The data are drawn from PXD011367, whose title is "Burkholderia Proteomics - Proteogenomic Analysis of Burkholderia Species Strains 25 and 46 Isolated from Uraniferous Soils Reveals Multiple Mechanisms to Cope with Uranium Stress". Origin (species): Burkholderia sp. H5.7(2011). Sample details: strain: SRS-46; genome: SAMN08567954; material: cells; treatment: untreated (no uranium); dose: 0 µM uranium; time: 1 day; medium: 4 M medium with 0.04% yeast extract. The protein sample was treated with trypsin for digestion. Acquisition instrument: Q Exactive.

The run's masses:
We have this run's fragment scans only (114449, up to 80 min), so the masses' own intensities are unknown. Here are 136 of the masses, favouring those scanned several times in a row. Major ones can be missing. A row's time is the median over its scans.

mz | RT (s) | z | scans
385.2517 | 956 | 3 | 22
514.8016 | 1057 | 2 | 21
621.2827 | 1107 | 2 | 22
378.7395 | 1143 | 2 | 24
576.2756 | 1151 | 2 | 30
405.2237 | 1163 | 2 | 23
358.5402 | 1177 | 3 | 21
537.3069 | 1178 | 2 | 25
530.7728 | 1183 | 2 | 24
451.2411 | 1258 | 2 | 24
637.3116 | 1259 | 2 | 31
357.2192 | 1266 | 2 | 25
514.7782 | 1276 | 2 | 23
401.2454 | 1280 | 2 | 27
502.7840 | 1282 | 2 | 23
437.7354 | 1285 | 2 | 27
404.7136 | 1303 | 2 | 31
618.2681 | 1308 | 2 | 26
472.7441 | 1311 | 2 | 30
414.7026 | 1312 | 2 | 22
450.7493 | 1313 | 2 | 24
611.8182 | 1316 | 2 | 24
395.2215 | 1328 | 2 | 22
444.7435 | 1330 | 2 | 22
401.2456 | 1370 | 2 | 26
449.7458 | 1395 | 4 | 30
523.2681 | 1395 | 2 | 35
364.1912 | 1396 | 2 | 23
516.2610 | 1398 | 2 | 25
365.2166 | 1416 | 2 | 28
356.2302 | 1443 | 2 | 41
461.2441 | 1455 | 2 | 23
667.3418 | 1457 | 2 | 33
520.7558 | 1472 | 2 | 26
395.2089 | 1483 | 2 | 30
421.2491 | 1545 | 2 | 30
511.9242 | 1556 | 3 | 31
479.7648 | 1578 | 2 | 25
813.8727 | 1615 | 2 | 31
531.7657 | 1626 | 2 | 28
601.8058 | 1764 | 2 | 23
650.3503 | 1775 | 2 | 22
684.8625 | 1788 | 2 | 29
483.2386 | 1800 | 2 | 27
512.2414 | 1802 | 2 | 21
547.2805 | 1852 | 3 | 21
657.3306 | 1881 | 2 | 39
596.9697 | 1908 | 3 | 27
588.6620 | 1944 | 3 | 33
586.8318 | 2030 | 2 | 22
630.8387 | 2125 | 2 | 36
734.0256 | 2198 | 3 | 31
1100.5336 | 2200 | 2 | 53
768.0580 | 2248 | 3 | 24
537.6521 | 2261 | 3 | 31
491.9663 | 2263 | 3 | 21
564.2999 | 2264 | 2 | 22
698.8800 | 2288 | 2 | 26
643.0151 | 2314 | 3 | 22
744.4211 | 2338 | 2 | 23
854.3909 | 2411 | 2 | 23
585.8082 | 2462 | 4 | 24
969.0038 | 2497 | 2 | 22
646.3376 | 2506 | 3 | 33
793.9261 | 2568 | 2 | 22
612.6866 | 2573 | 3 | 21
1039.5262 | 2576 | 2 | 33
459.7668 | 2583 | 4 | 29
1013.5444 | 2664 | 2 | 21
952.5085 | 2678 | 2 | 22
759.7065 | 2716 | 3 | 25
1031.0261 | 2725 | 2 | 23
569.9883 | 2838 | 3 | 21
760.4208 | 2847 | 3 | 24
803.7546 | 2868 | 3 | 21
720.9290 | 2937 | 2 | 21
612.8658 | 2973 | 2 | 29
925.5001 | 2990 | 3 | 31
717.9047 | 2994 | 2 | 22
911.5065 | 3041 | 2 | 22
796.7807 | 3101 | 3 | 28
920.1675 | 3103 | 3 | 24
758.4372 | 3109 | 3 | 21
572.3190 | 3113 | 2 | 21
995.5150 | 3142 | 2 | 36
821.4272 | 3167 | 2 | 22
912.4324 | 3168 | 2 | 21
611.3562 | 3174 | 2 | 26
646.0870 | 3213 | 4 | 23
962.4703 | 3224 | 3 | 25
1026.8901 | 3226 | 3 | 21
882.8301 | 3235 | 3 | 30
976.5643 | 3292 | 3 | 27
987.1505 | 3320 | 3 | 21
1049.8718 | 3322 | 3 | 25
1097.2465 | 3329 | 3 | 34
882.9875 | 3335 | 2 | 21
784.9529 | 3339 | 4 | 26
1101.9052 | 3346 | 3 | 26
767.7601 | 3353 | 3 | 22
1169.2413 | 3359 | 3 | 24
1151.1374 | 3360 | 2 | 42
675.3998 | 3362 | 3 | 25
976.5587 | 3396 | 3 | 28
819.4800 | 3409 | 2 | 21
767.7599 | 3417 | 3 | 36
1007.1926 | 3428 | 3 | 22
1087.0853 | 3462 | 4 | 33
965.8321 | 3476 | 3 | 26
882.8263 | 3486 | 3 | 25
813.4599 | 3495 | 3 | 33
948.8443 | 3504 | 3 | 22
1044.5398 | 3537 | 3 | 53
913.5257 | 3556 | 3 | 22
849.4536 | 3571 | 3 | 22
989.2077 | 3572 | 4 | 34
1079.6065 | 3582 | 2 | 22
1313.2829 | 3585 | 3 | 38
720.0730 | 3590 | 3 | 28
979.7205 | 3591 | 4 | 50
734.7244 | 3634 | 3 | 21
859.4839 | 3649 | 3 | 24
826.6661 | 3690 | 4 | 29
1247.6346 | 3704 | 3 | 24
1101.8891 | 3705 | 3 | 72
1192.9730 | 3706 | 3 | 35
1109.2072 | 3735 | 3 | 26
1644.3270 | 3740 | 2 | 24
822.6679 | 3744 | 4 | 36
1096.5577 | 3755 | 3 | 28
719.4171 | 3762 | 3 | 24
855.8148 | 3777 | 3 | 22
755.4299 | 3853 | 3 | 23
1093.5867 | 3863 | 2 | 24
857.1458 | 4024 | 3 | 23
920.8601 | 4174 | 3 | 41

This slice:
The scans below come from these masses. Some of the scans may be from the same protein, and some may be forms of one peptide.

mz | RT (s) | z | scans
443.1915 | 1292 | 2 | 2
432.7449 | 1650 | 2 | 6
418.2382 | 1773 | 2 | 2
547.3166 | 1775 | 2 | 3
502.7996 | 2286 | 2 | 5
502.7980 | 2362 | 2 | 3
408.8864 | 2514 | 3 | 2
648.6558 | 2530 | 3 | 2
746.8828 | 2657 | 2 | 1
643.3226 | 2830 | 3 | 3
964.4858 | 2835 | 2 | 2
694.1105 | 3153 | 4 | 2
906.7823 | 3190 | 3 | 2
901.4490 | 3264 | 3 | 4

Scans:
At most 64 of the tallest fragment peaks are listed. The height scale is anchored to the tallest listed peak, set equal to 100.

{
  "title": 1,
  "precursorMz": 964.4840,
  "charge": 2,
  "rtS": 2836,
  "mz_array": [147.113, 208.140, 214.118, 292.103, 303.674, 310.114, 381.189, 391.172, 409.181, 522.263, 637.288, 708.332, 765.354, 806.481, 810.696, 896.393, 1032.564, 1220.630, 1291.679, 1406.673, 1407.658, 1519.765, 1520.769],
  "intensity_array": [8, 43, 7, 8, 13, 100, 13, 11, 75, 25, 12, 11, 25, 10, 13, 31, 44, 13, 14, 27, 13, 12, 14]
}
Putative peptide: GDHVIDAGMPESFNVLVK (almost certain, 99%)
From: DNA-directed RNA polymerase subunit beta (rpoB, A0A0J5VT28, Burkholderia cepacia)
Fragment assignments: 147.113 y1, 806.481 y7, 1032.564 y9, 1220.630 y11, 1291.679 y12, 1406.673 y13, 1519.765 y14, 310.114 b3, 409.181 b4, 522.263 b5, 637.288 b6, 708.332 b7, 765.354 b8, 896.393 b9, 292.103 b3-18, 391.172 b4-18, 381.189 a4, 214.118 int. NV, 1520.769 y14+i

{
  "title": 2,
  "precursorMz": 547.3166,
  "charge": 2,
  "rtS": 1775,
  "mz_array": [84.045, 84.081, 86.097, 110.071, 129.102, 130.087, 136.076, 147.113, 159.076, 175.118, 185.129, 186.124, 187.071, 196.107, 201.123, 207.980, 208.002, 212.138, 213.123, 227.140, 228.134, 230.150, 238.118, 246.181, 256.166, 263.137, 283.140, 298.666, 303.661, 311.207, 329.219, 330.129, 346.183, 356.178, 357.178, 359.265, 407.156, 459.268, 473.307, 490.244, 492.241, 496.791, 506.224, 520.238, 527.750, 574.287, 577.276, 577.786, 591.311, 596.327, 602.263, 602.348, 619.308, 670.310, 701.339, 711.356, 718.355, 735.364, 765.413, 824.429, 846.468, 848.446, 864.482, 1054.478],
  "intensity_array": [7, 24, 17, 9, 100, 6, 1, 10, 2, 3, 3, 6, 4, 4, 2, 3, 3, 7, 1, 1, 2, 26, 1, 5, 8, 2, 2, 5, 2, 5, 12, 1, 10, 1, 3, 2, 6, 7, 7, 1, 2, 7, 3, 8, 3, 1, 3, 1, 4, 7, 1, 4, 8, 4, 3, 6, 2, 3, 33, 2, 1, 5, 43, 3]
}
Putative peptide: TKVYENLVK (almost certain, 99%)
From: DNA-directed RNA polymerase subunit beta (rpoB, A0A0J5VT28, Burkholderia cepacia)
Fragment assignments: 147.113 y1, 246.181 y2, 359.265 y3, 473.307 y4, 602.348 y5, 765.413 y6, 864.482 y7, 496.791 y8^2, 230.150 b2, 329.219 b3, 735.364 b6, 848.446 b7, 129.102 y1-18, 130.087 y1-17, 846.468 y7-18, 212.138 b2-18, 213.123 b2-17, 311.207 b3-18, 228.134 int. NL, 263.137 int. VY, 357.178 int. ENL, 407.156 int. YEN, 506.224 int. VYEN, 520.238 int. YENL, 84.045 imm(E-18), 84.081 imm(K-17), 86.097 imm(L/I), 136.076 imm(Y)

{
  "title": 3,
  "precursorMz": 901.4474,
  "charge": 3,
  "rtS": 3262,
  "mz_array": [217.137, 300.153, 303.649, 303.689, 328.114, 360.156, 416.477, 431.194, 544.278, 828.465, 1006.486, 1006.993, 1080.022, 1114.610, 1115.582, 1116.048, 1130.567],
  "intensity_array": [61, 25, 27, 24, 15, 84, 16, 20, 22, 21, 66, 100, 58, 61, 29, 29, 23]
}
Putative peptide: MLDLAFPDDIAEQLGMNPSKNQVR (about even, 60%)
From: DNA-directed RNA polymerase subunit beta (rpoB, A0A0J5VT28, Burkholderia cepacia), if the peptide is right
Fragment assignments: 828.465 y7, 1130.567 y10, 1006.486 y18^2, 1080.022 y19^2, 360.156 b3, 544.278 b5, 217.137 a2, 300.153 int. DLA, 328.114 int. PDD, 1006.993 y18^2+i

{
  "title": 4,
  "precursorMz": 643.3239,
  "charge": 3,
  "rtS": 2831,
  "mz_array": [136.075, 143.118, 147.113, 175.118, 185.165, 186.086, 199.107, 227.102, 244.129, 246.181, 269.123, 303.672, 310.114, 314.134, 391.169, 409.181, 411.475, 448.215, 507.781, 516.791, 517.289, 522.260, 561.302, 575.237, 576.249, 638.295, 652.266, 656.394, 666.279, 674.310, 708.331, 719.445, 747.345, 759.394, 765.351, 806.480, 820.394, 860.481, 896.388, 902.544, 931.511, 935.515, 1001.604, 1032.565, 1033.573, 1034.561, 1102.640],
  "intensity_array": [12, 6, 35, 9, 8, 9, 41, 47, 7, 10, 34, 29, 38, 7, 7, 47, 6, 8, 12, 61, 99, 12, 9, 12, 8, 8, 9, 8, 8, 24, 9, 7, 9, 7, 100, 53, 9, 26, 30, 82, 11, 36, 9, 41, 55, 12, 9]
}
The same neutral mass as scan 1, at another charge and at about the same time. Shared peaks include scan 1's b4, b5, b7, b8, b9, y1, y7 and y9.
Putative peptide: GDHVIDAGMPESFNVLVK (almost certain, 99%)
From: DNA-directed RNA polymerase subunit beta (rpoB, A0A0J5VT28, Burkholderia cepacia)
Fragment assignments: 147.113 y1, 246.181 y2, 719.445 y6, 806.480 y7, 935.515 y8, 1032.565 y9, 516.791 y9^2, 310.114 b3, 409.181 b4, 522.260 b5, 708.331 b7, 765.351 b8, 896.388 b9, 507.781 y9-18^2, 391.169 b4-18, 747.345 b8-18, 199.107 int. PE-28, 227.102 int. PE, 314.134 int. PES, 448.215 int. SFNV, 674.310 int. PESFNV

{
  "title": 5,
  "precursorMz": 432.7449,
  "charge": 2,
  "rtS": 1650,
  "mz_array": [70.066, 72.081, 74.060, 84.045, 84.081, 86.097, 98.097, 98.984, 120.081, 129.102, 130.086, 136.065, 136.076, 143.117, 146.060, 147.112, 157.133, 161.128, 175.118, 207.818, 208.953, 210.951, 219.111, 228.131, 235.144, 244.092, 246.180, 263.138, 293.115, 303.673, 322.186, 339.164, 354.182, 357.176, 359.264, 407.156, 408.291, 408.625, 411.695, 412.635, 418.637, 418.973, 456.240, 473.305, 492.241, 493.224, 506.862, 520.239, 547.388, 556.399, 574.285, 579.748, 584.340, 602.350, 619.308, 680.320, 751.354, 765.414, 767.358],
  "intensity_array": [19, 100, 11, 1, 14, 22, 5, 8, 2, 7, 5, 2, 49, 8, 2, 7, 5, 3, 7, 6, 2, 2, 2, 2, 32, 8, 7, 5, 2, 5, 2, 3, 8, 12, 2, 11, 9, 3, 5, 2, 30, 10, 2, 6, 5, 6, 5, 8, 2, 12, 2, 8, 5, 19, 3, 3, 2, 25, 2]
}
Against scan 2, this peptide measures about 229.14 Da lighter. The peaks in common include that scan's y1, y2, y3, y4, y5 and y6. Shifted by that mass: that scan's b7 to 619.308 (b5 here).
Putative peptide: VYENLVK (almost certain, 99%)
From: DNA-directed RNA polymerase subunit beta (rpoB, A0A0J5VT28, Burkholderia cepacia)
Fragment assignments: 147.112 y1, 246.180 y2, 359.264 y3, 473.305 y4, 602.350 y5, 765.414 y6, 263.138 b2, 619.308 b5, 129.102 y1-18, 130.086 y1-17, 584.340 y5-18, 235.144 a2, 244.092 int. EN, 293.115 int. YE, 339.164 int. ENL-18, 357.176 int. ENL, 407.156 int. YEN, 456.240 int. ENLV, 520.239 int. YENL, 72.081 imm(V), 84.045 imm(E-18), 84.081 imm(K-17), 86.097 imm(L/I), 136.076 imm(Y)

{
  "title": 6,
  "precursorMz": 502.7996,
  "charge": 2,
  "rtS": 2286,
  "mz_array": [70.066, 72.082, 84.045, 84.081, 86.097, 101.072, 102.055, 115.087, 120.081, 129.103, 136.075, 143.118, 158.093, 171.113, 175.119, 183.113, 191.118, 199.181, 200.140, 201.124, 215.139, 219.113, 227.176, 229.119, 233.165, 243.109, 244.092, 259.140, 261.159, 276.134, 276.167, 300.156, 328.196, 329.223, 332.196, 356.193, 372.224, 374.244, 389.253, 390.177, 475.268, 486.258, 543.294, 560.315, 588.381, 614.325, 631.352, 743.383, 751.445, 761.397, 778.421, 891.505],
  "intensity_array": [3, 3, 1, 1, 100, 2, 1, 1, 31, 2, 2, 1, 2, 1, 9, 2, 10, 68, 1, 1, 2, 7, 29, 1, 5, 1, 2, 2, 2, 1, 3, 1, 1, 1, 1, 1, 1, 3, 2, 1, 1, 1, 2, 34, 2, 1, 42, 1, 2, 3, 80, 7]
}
Putative peptide: LLFAGNLTR (almost certain, 99%)
From: Lipopolysaccharide biosynthesis protein RfbH (C5615_37345, A0A2S8HZC4, Burkholderia cepacia)
Fragment assignments: 175.119 y1, 276.167 y2, 389.253 y3, 560.315 y5, 631.352 y6, 778.421 y7, 891.505 y8, 227.176 b2, 374.244 b3, 158.093 y1-17, 259.140 y2-17, 372.224 y3-17, 543.294 y5-17, 614.325 y6-17, 761.397 y7-17, 199.181 a2, 191.118 int. FA-28, 215.139 int. LT, 219.113 int. FA, 233.165 int. LF-28, 243.109 int. AGN, 261.159 int. LF, 276.134 int. FAG, 332.196 int. LFA, 356.193 int. AGNL, 390.177 int. FAGN, 86.097 imm(L/I), 120.081 imm(F)

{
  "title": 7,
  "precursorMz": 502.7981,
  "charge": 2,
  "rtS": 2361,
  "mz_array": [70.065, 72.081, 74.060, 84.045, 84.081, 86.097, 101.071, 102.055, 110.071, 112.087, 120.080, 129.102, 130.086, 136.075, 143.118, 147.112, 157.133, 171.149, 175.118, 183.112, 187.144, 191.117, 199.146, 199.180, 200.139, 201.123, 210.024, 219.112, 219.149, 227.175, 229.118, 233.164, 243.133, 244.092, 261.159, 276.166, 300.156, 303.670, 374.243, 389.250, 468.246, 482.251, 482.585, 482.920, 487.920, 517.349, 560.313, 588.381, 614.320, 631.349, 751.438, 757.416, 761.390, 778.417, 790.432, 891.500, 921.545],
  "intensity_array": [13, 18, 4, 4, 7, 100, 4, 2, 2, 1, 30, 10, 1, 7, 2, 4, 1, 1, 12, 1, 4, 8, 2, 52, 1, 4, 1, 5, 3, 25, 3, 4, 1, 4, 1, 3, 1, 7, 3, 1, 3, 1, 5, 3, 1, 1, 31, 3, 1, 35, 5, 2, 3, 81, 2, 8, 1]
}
Same precursor as scan 6. Recurring here: scan 6's b3, y1, y2, y3, y5, y6, y7 and y8.
Putative peptide: LLFAGNLTR (almost certain, 99%)
From: Lipopolysaccharide biosynthesis protein RfbH (C5615_37345, A0A2S8HZC4, Burkholderia cepacia)
Fragment assignments: 175.118 y1, 276.166 y2, 389.250 y3, 560.313 y5, 631.349 y6, 778.417 y7, 891.500 y8, 227.175 b2, 374.243 b3, 614.320 y6-17, 761.390 y7-17, 199.180 a2, 191.117 int. FA-28, 219.112 int. FA, 233.164 int. LF-28, 261.159 int. LF, 74.060 imm(T), 86.097 imm(L/I), 112.087 imm(R-17), 120.080 imm(F)

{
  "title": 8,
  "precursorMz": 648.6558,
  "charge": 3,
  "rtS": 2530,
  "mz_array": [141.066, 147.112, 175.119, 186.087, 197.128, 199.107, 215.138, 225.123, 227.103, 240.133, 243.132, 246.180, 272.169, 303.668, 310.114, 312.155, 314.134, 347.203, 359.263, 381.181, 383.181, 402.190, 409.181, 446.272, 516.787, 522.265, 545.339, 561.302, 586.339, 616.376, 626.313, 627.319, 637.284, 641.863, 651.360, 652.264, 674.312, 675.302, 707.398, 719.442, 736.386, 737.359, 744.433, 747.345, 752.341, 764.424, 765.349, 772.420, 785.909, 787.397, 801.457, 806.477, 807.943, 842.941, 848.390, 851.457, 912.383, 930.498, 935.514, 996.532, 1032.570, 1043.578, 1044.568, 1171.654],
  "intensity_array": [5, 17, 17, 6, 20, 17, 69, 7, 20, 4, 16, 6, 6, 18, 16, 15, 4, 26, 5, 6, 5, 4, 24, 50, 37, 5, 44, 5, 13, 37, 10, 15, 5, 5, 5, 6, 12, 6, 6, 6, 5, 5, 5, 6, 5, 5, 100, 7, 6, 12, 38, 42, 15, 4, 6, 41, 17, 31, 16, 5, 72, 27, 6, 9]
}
Against scan 1, the neutral mass is about 15.99 Da heavier. Recurring here: that scan's b3, b4, b5, b8, y1, y7 and y9. Shifted by that mass: scan 1's b9 to 912.383.
Putative peptide: GDHVIDAGM[+15.9949]PESFNVLVK (almost certain, 99%)
From: DNA-directed RNA polymerase subunit beta (rpoB, A0A0J5VT28, Burkholderia cepacia)
Fragment assignments: 147.112 y1, 246.180 y2, 359.263 y3, 719.442 y6, 806.477 y7, 935.514 y8, 1032.570 y9, 516.787 y9^2, 310.114 b3, 409.181 b4, 522.265 b5, 765.349 b8, 383.181 b8^2, 912.383 b9, 747.345 b8-18, 848.390 b9-64, 737.359 a8, 627.319 parent-64^3, 314.134 int. PES, 674.312 int. PESFNV

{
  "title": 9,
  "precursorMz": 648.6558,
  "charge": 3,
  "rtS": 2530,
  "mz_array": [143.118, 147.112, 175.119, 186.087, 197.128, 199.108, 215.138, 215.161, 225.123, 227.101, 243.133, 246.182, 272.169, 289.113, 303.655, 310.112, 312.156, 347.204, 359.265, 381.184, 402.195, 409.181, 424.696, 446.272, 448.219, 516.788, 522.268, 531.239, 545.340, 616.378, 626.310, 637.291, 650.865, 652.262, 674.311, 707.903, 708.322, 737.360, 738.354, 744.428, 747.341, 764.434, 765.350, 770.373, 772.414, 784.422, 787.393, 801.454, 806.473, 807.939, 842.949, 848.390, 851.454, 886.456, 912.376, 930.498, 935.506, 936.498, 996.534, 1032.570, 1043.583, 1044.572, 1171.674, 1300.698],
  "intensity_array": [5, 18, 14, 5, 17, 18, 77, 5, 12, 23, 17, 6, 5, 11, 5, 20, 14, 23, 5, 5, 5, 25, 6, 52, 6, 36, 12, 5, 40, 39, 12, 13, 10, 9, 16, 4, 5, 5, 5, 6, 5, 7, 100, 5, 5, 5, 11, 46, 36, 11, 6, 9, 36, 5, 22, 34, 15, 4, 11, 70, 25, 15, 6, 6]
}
The same precursor as scan 8 and at about the same time. Recurring here: scan 8's b9, y1, y2, y3, y7, y8, y9 and y9^2.
Putative peptide: GDHVIDAGM[+15.9949]PESFNVLVK (almost certain, 99%)
From: DNA-directed RNA polymerase subunit beta (rpoB, A0A0J5VT28, Burkholderia cepacia)
Fragment assignments: 147.112 y1, 246.182 y2, 359.265 y3, 806.473 y7, 935.506 y8, 1032.570 y9, 516.788 y9^2, 886.456 y16^2, 310.112 b3, 409.181 b4, 522.268 b5, 637.291 b6, 708.322 b7, 765.350 b8, 912.376 b9, 747.341 b8-18, 848.390 b9-64, 381.184 a4, 448.219 int. SFNV, 674.311 int. PESFNV

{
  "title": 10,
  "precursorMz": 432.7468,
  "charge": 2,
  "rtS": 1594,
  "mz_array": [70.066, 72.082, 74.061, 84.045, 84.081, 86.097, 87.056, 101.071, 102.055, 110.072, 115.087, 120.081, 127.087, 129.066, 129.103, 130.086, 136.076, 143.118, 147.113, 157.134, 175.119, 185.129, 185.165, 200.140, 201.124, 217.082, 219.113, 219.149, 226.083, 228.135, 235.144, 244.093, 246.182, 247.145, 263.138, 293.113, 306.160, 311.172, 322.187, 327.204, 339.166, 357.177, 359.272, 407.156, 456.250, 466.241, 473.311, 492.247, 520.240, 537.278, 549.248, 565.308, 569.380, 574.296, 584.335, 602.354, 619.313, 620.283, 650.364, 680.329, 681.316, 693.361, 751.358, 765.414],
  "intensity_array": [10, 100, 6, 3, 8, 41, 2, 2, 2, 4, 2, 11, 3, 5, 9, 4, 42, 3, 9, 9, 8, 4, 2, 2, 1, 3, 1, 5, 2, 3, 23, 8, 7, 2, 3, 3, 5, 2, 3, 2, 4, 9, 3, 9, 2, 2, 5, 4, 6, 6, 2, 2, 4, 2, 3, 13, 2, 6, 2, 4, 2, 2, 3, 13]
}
Same precursor as scan 5. Shared peaks include that scan's b2, b5, y1, y2, y3, y4, y5 and y6.
Putative peptide: VYENLVK (almost certain, 99%)
From: DNA-directed RNA polymerase subunit beta (rpoB, A0A0J5VT28, Burkholderia cepacia)
Fragment assignments: 147.113 y1, 246.182 y2, 359.272 y3, 473.311 y4, 602.354 y5, 765.414 y6, 263.138 b2, 619.313 b5, 129.103 y1-18, 130.086 y1-17, 584.335 y5-18, 235.144 a2, 200.140 int. NL-28, 226.083 int. EN-18, 228.135 int. NL, 244.093 int. EN, 293.113 int. YE, 327.204 int. NLV, 339.166 int. ENL-18, 357.177 int. ENL, 407.156 int. YEN, 456.250 int. ENLV, 520.240 int. YENL, 72.082 imm(V), 84.045 imm(E-18), 84.081 imm(K-17), 86.097 imm(L/I), 87.056 imm(N), 102.055 imm(E), 136.076 imm(Y)

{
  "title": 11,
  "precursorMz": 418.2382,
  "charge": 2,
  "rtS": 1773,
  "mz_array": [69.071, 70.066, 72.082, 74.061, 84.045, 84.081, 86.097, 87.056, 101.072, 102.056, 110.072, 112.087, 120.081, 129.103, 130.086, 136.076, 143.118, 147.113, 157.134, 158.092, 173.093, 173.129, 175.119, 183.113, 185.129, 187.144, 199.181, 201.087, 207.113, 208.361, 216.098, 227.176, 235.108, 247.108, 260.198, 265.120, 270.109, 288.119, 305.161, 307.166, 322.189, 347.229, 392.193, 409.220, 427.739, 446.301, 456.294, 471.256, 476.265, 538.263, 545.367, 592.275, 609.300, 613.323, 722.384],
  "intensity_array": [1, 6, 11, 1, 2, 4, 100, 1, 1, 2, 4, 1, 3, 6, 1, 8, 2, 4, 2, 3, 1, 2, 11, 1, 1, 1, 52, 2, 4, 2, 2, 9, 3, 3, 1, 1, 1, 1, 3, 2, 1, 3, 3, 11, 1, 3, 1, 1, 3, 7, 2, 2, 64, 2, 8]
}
Putative peptide: LIAESFR (highly likely, 90%); else ILAESFR (less likely, 10%)
These differ only by I and L, which have the same mass.
From: Lipopolysaccharide biosynthesis protein RfbH (C5615_37345, A0A2S8HZC4, Burkholderia cepacia)
Fragment assignments (top candidate): 175.119 y1, 322.189 y2, 409.220 y3, 538.263 y4, 609.300 y5, 722.384 y6, 227.176 b2, 158.092 y1-17, 305.161 y2-17, 392.193 y3-17, 592.275 y5-17, 199.181 a2, 157.134 int. IA-28, 173.093 int. AE-28, 185.129 int. IA, 201.087 int. AE, 207.113 int. SF-28, 235.108 int. SF, 270.109 int. AES-18, 288.119 int. AES, 84.045 imm(E-18), 86.097 imm(L/I), 102.056 imm(E), 112.087 imm(R-17), 120.081 imm(F)

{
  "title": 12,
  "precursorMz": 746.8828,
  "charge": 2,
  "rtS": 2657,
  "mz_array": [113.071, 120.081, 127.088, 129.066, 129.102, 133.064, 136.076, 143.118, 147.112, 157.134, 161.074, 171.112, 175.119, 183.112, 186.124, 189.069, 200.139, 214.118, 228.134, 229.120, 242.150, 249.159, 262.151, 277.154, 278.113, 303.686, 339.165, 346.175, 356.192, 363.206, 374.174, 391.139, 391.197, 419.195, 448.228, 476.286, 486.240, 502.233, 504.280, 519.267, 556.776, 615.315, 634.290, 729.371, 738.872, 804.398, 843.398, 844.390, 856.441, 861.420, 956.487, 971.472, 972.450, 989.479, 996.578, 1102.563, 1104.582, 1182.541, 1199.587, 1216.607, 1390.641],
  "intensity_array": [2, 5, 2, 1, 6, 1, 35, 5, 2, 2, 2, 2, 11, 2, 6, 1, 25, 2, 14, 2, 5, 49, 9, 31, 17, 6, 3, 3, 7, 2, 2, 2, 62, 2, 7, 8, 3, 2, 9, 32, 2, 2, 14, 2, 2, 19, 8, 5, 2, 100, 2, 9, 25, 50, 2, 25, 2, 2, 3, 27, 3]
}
Putative peptide: LYNLQGGIDAWSR (almost certain, 99%)
From: Rhodanese-like protein (glpE, A0AAE8NH32, Burkholderia cepacia)
Fragment assignments: 175.119 y1, 262.151 y2, 448.228 y3, 519.267 y4, 634.290 y5, 804.398 y7, 861.420 y8, 989.479 y9, 1102.563 y10, 1216.607 y11, 277.154 b2, 391.197 b3, 504.280 b4, 844.390 y8-17, 971.472 y9-18, 972.450 y9-17, 486.240 y9-18^2, 1199.587 y11-17, 374.174 b3-17, 615.315 b5-17, 956.487 b9-18, 249.159 a2, 363.206 a3, 476.286 a4, 143.118 int. GI-28, 171.112 int. GI, 200.139 int. NL-28, 228.134 int. NL, 229.120 int. ID, 242.150 int. LQ, 278.113 int. YN, 356.192 int. NLQ, 136.076 imm(Y)

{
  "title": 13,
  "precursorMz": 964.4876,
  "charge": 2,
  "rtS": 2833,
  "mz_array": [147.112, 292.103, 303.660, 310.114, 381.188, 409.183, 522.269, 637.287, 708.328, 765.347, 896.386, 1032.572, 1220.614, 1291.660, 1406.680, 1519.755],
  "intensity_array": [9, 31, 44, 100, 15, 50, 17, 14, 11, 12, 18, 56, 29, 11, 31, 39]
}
Same precursor as scan 1 and at about the same time. Shared peaks include scan 1's b8, b9, y1, y9, y11, y12, y13 and y14.
Putative peptide: GDHVIDAGMPESFNVLVK (highly likely, 90%)
From: DNA-directed RNA polymerase subunit beta (rpoB, A0A0J5VT28, Burkholderia cepacia)
Fragment assignments: 147.112 y1, 1032.572 y9, 1220.614 y11, 1291.660 y12, 1406.680 y13, 1519.755 y14, 310.114 b3, 409.183 b4, 522.269 b5, 637.287 b6, 708.328 b7, 765.347 b8, 896.386 b9, 292.103 b3-18, 381.188 a4

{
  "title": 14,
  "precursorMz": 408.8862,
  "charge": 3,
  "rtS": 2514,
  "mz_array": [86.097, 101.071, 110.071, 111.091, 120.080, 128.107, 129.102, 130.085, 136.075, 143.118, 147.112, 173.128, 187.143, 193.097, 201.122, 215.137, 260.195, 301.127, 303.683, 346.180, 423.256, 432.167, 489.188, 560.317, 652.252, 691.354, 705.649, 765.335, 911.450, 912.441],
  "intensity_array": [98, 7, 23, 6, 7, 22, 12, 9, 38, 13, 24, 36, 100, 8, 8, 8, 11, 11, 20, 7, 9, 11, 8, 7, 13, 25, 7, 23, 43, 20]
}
Putative peptide: VTLGYMHYLK (almost certain, 99%)
From: DNA-directed RNA polymerase subunit beta (rpoB, A0A0J5VT28, Burkholderia cepacia)
Fragment assignments: 147.112 y1, 260.195 y2, 423.256 y3, 560.317 y4, 691.354 y5, 346.180 y5^2, 911.450 y7, 201.122 b2, 129.102 y1-18, 130.085 y1-17, 173.128 a2, 187.143 int. TL-28, 215.137 int. TL, 301.127 int. HY, 432.167 int. YMH, 489.188 int. GYMH, 86.097 imm(L/I), 110.071 imm(H), 136.075 imm(Y)

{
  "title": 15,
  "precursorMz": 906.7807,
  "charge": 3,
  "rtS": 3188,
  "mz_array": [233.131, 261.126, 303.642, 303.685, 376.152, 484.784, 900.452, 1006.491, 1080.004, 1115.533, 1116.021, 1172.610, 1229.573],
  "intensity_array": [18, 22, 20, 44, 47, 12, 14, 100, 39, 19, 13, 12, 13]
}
Putative peptide: M[+15.9949]LDLAFPDDIAEQLGMNPSKNQVR (about even, 60%)
From: DNA-directed RNA polymerase subunit beta (rpoB, A0A0J5VT28, Burkholderia cepacia), if the peptide is right
Fragment assignments: 900.452 y16^2, 1006.491 y18^2, 1115.533 y20^2, 261.126 b2, 376.152 b3, 233.131 a2

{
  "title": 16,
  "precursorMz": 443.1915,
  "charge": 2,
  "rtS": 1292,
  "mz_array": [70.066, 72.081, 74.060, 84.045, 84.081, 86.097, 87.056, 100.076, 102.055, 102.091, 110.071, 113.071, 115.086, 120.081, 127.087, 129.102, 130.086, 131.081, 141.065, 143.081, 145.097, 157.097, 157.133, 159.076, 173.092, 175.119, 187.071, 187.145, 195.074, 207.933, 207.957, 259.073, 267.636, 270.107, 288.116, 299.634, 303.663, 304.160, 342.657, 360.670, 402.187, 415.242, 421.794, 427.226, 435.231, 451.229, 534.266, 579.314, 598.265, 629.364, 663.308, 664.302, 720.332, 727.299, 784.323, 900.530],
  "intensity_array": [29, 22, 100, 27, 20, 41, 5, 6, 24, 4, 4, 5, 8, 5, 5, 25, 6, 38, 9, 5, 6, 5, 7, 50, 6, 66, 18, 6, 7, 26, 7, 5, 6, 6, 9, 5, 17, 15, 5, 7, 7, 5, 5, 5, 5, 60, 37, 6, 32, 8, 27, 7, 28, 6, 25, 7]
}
Putative peptide: TGEM[+15.9949]FER (almost certain, 99%)
From: DNA-directed RNA polymerase subunit beta (rpoB, A0A0J5VT28, Burkholderia cepacia)
Fragment assignments: 175.119 y1, 304.160 y2, 451.229 y3, 598.265 y4, 299.634 y4^2, 727.299 y5, 784.323 y6, 159.076 b2, 288.116 b3, 534.266 y4-64, 267.636 y4-64^2, 663.308 y5-64, 720.332 y6-64, 141.065 b2-18, 270.107 b3-18, 74.060 a1, 131.081 a2, 187.071 int. GE, 84.045 imm(E-18), 102.055 imm(E), 120.081 imm(F)

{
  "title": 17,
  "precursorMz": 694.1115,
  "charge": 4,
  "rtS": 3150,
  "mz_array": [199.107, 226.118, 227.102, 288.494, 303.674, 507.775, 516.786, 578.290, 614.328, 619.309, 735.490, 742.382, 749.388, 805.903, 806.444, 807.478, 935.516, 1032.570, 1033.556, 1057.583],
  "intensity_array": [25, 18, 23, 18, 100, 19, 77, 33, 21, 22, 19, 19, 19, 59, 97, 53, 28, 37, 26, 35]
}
Against scan 4, the neutral mass is about 845.47 Da heavier. The peaks in common include that scan's y8, y9 and y9^2.
Putative peptide: VYENLVKGDHVIDAGMPESFNVLVK (about even, 60%)
From: DNA-directed RNA polymerase subunit beta (rpoB, A0A0J5VT28, Burkholderia cepacia), if the peptide is right
Fragment assignments: 935.516 y8, 1032.570 y9, 516.786 y9^2, 619.309 b5, 578.290 b10^2, 805.903 b15^2, 507.775 y9-18^2

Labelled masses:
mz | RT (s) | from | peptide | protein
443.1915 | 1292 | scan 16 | TGEM[+15.9949]FER | rpoB
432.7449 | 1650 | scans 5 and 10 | VYENLVK | rpoB
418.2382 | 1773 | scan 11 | LIAESFR | Lipopolysaccharide biosynthesis protein RfbH (A0A2S8HZC4)
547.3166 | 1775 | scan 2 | TKVYENLVK | rpoB
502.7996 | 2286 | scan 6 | LLFAGNLTR | Lipopolysaccharide biosynthesis protein RfbH (A0A2S8HZC4)
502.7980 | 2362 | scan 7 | LLFAGNLTR | Lipopolysaccharide biosynthesis protein RfbH (A0A2S8HZC4)
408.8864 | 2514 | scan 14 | VTLGYMHYLK | rpoB
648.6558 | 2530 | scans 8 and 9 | GDHVIDAGM[+15.9949]PESFNVLVK | rpoB
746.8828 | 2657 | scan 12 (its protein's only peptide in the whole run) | LYNLQGGIDAWSR | glpE (rests on one peptide)
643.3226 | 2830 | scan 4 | GDHVIDAGMPESFNVLVK | rpoB
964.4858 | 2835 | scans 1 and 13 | GDHVIDAGMPESFNVLVK | rpoB
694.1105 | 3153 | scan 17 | VYENLVKGDHVIDAGMPESFNVLVK (uncertain) | rpoB, if the peptide is right
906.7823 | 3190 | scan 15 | M[+15.9949]LDLAFPDDIAEQLGMNPSKNQVR (uncertain) | rpoB, if the peptide is right
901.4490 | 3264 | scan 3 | MLDLAFPDDIAEQLGMNPSKNQVR (uncertain) | rpoB, if the peptide is right

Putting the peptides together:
- Scans 1, 2, 4, 5, 8, 9, 10, 13, 14 and 16: 5 peptides of DNA-directed RNA polymerase subunit beta (rpoB, A0A0J5VT28, Burkholderia cepacia). These scans cover residues 1243-1249, 1251-1260 and 1328-1354 of its 1368 residues. Scans 3, 15 and 17 may belong here too.
- Scans 6, 7 and 11: 2 peptides of Lipopolysaccharide biosynthesis protein RfbH (C5615_37345, A0A2S8HZC4, Burkholderia cepacia). These scans cover residues 239-245 and 375-383 of its 437 residues.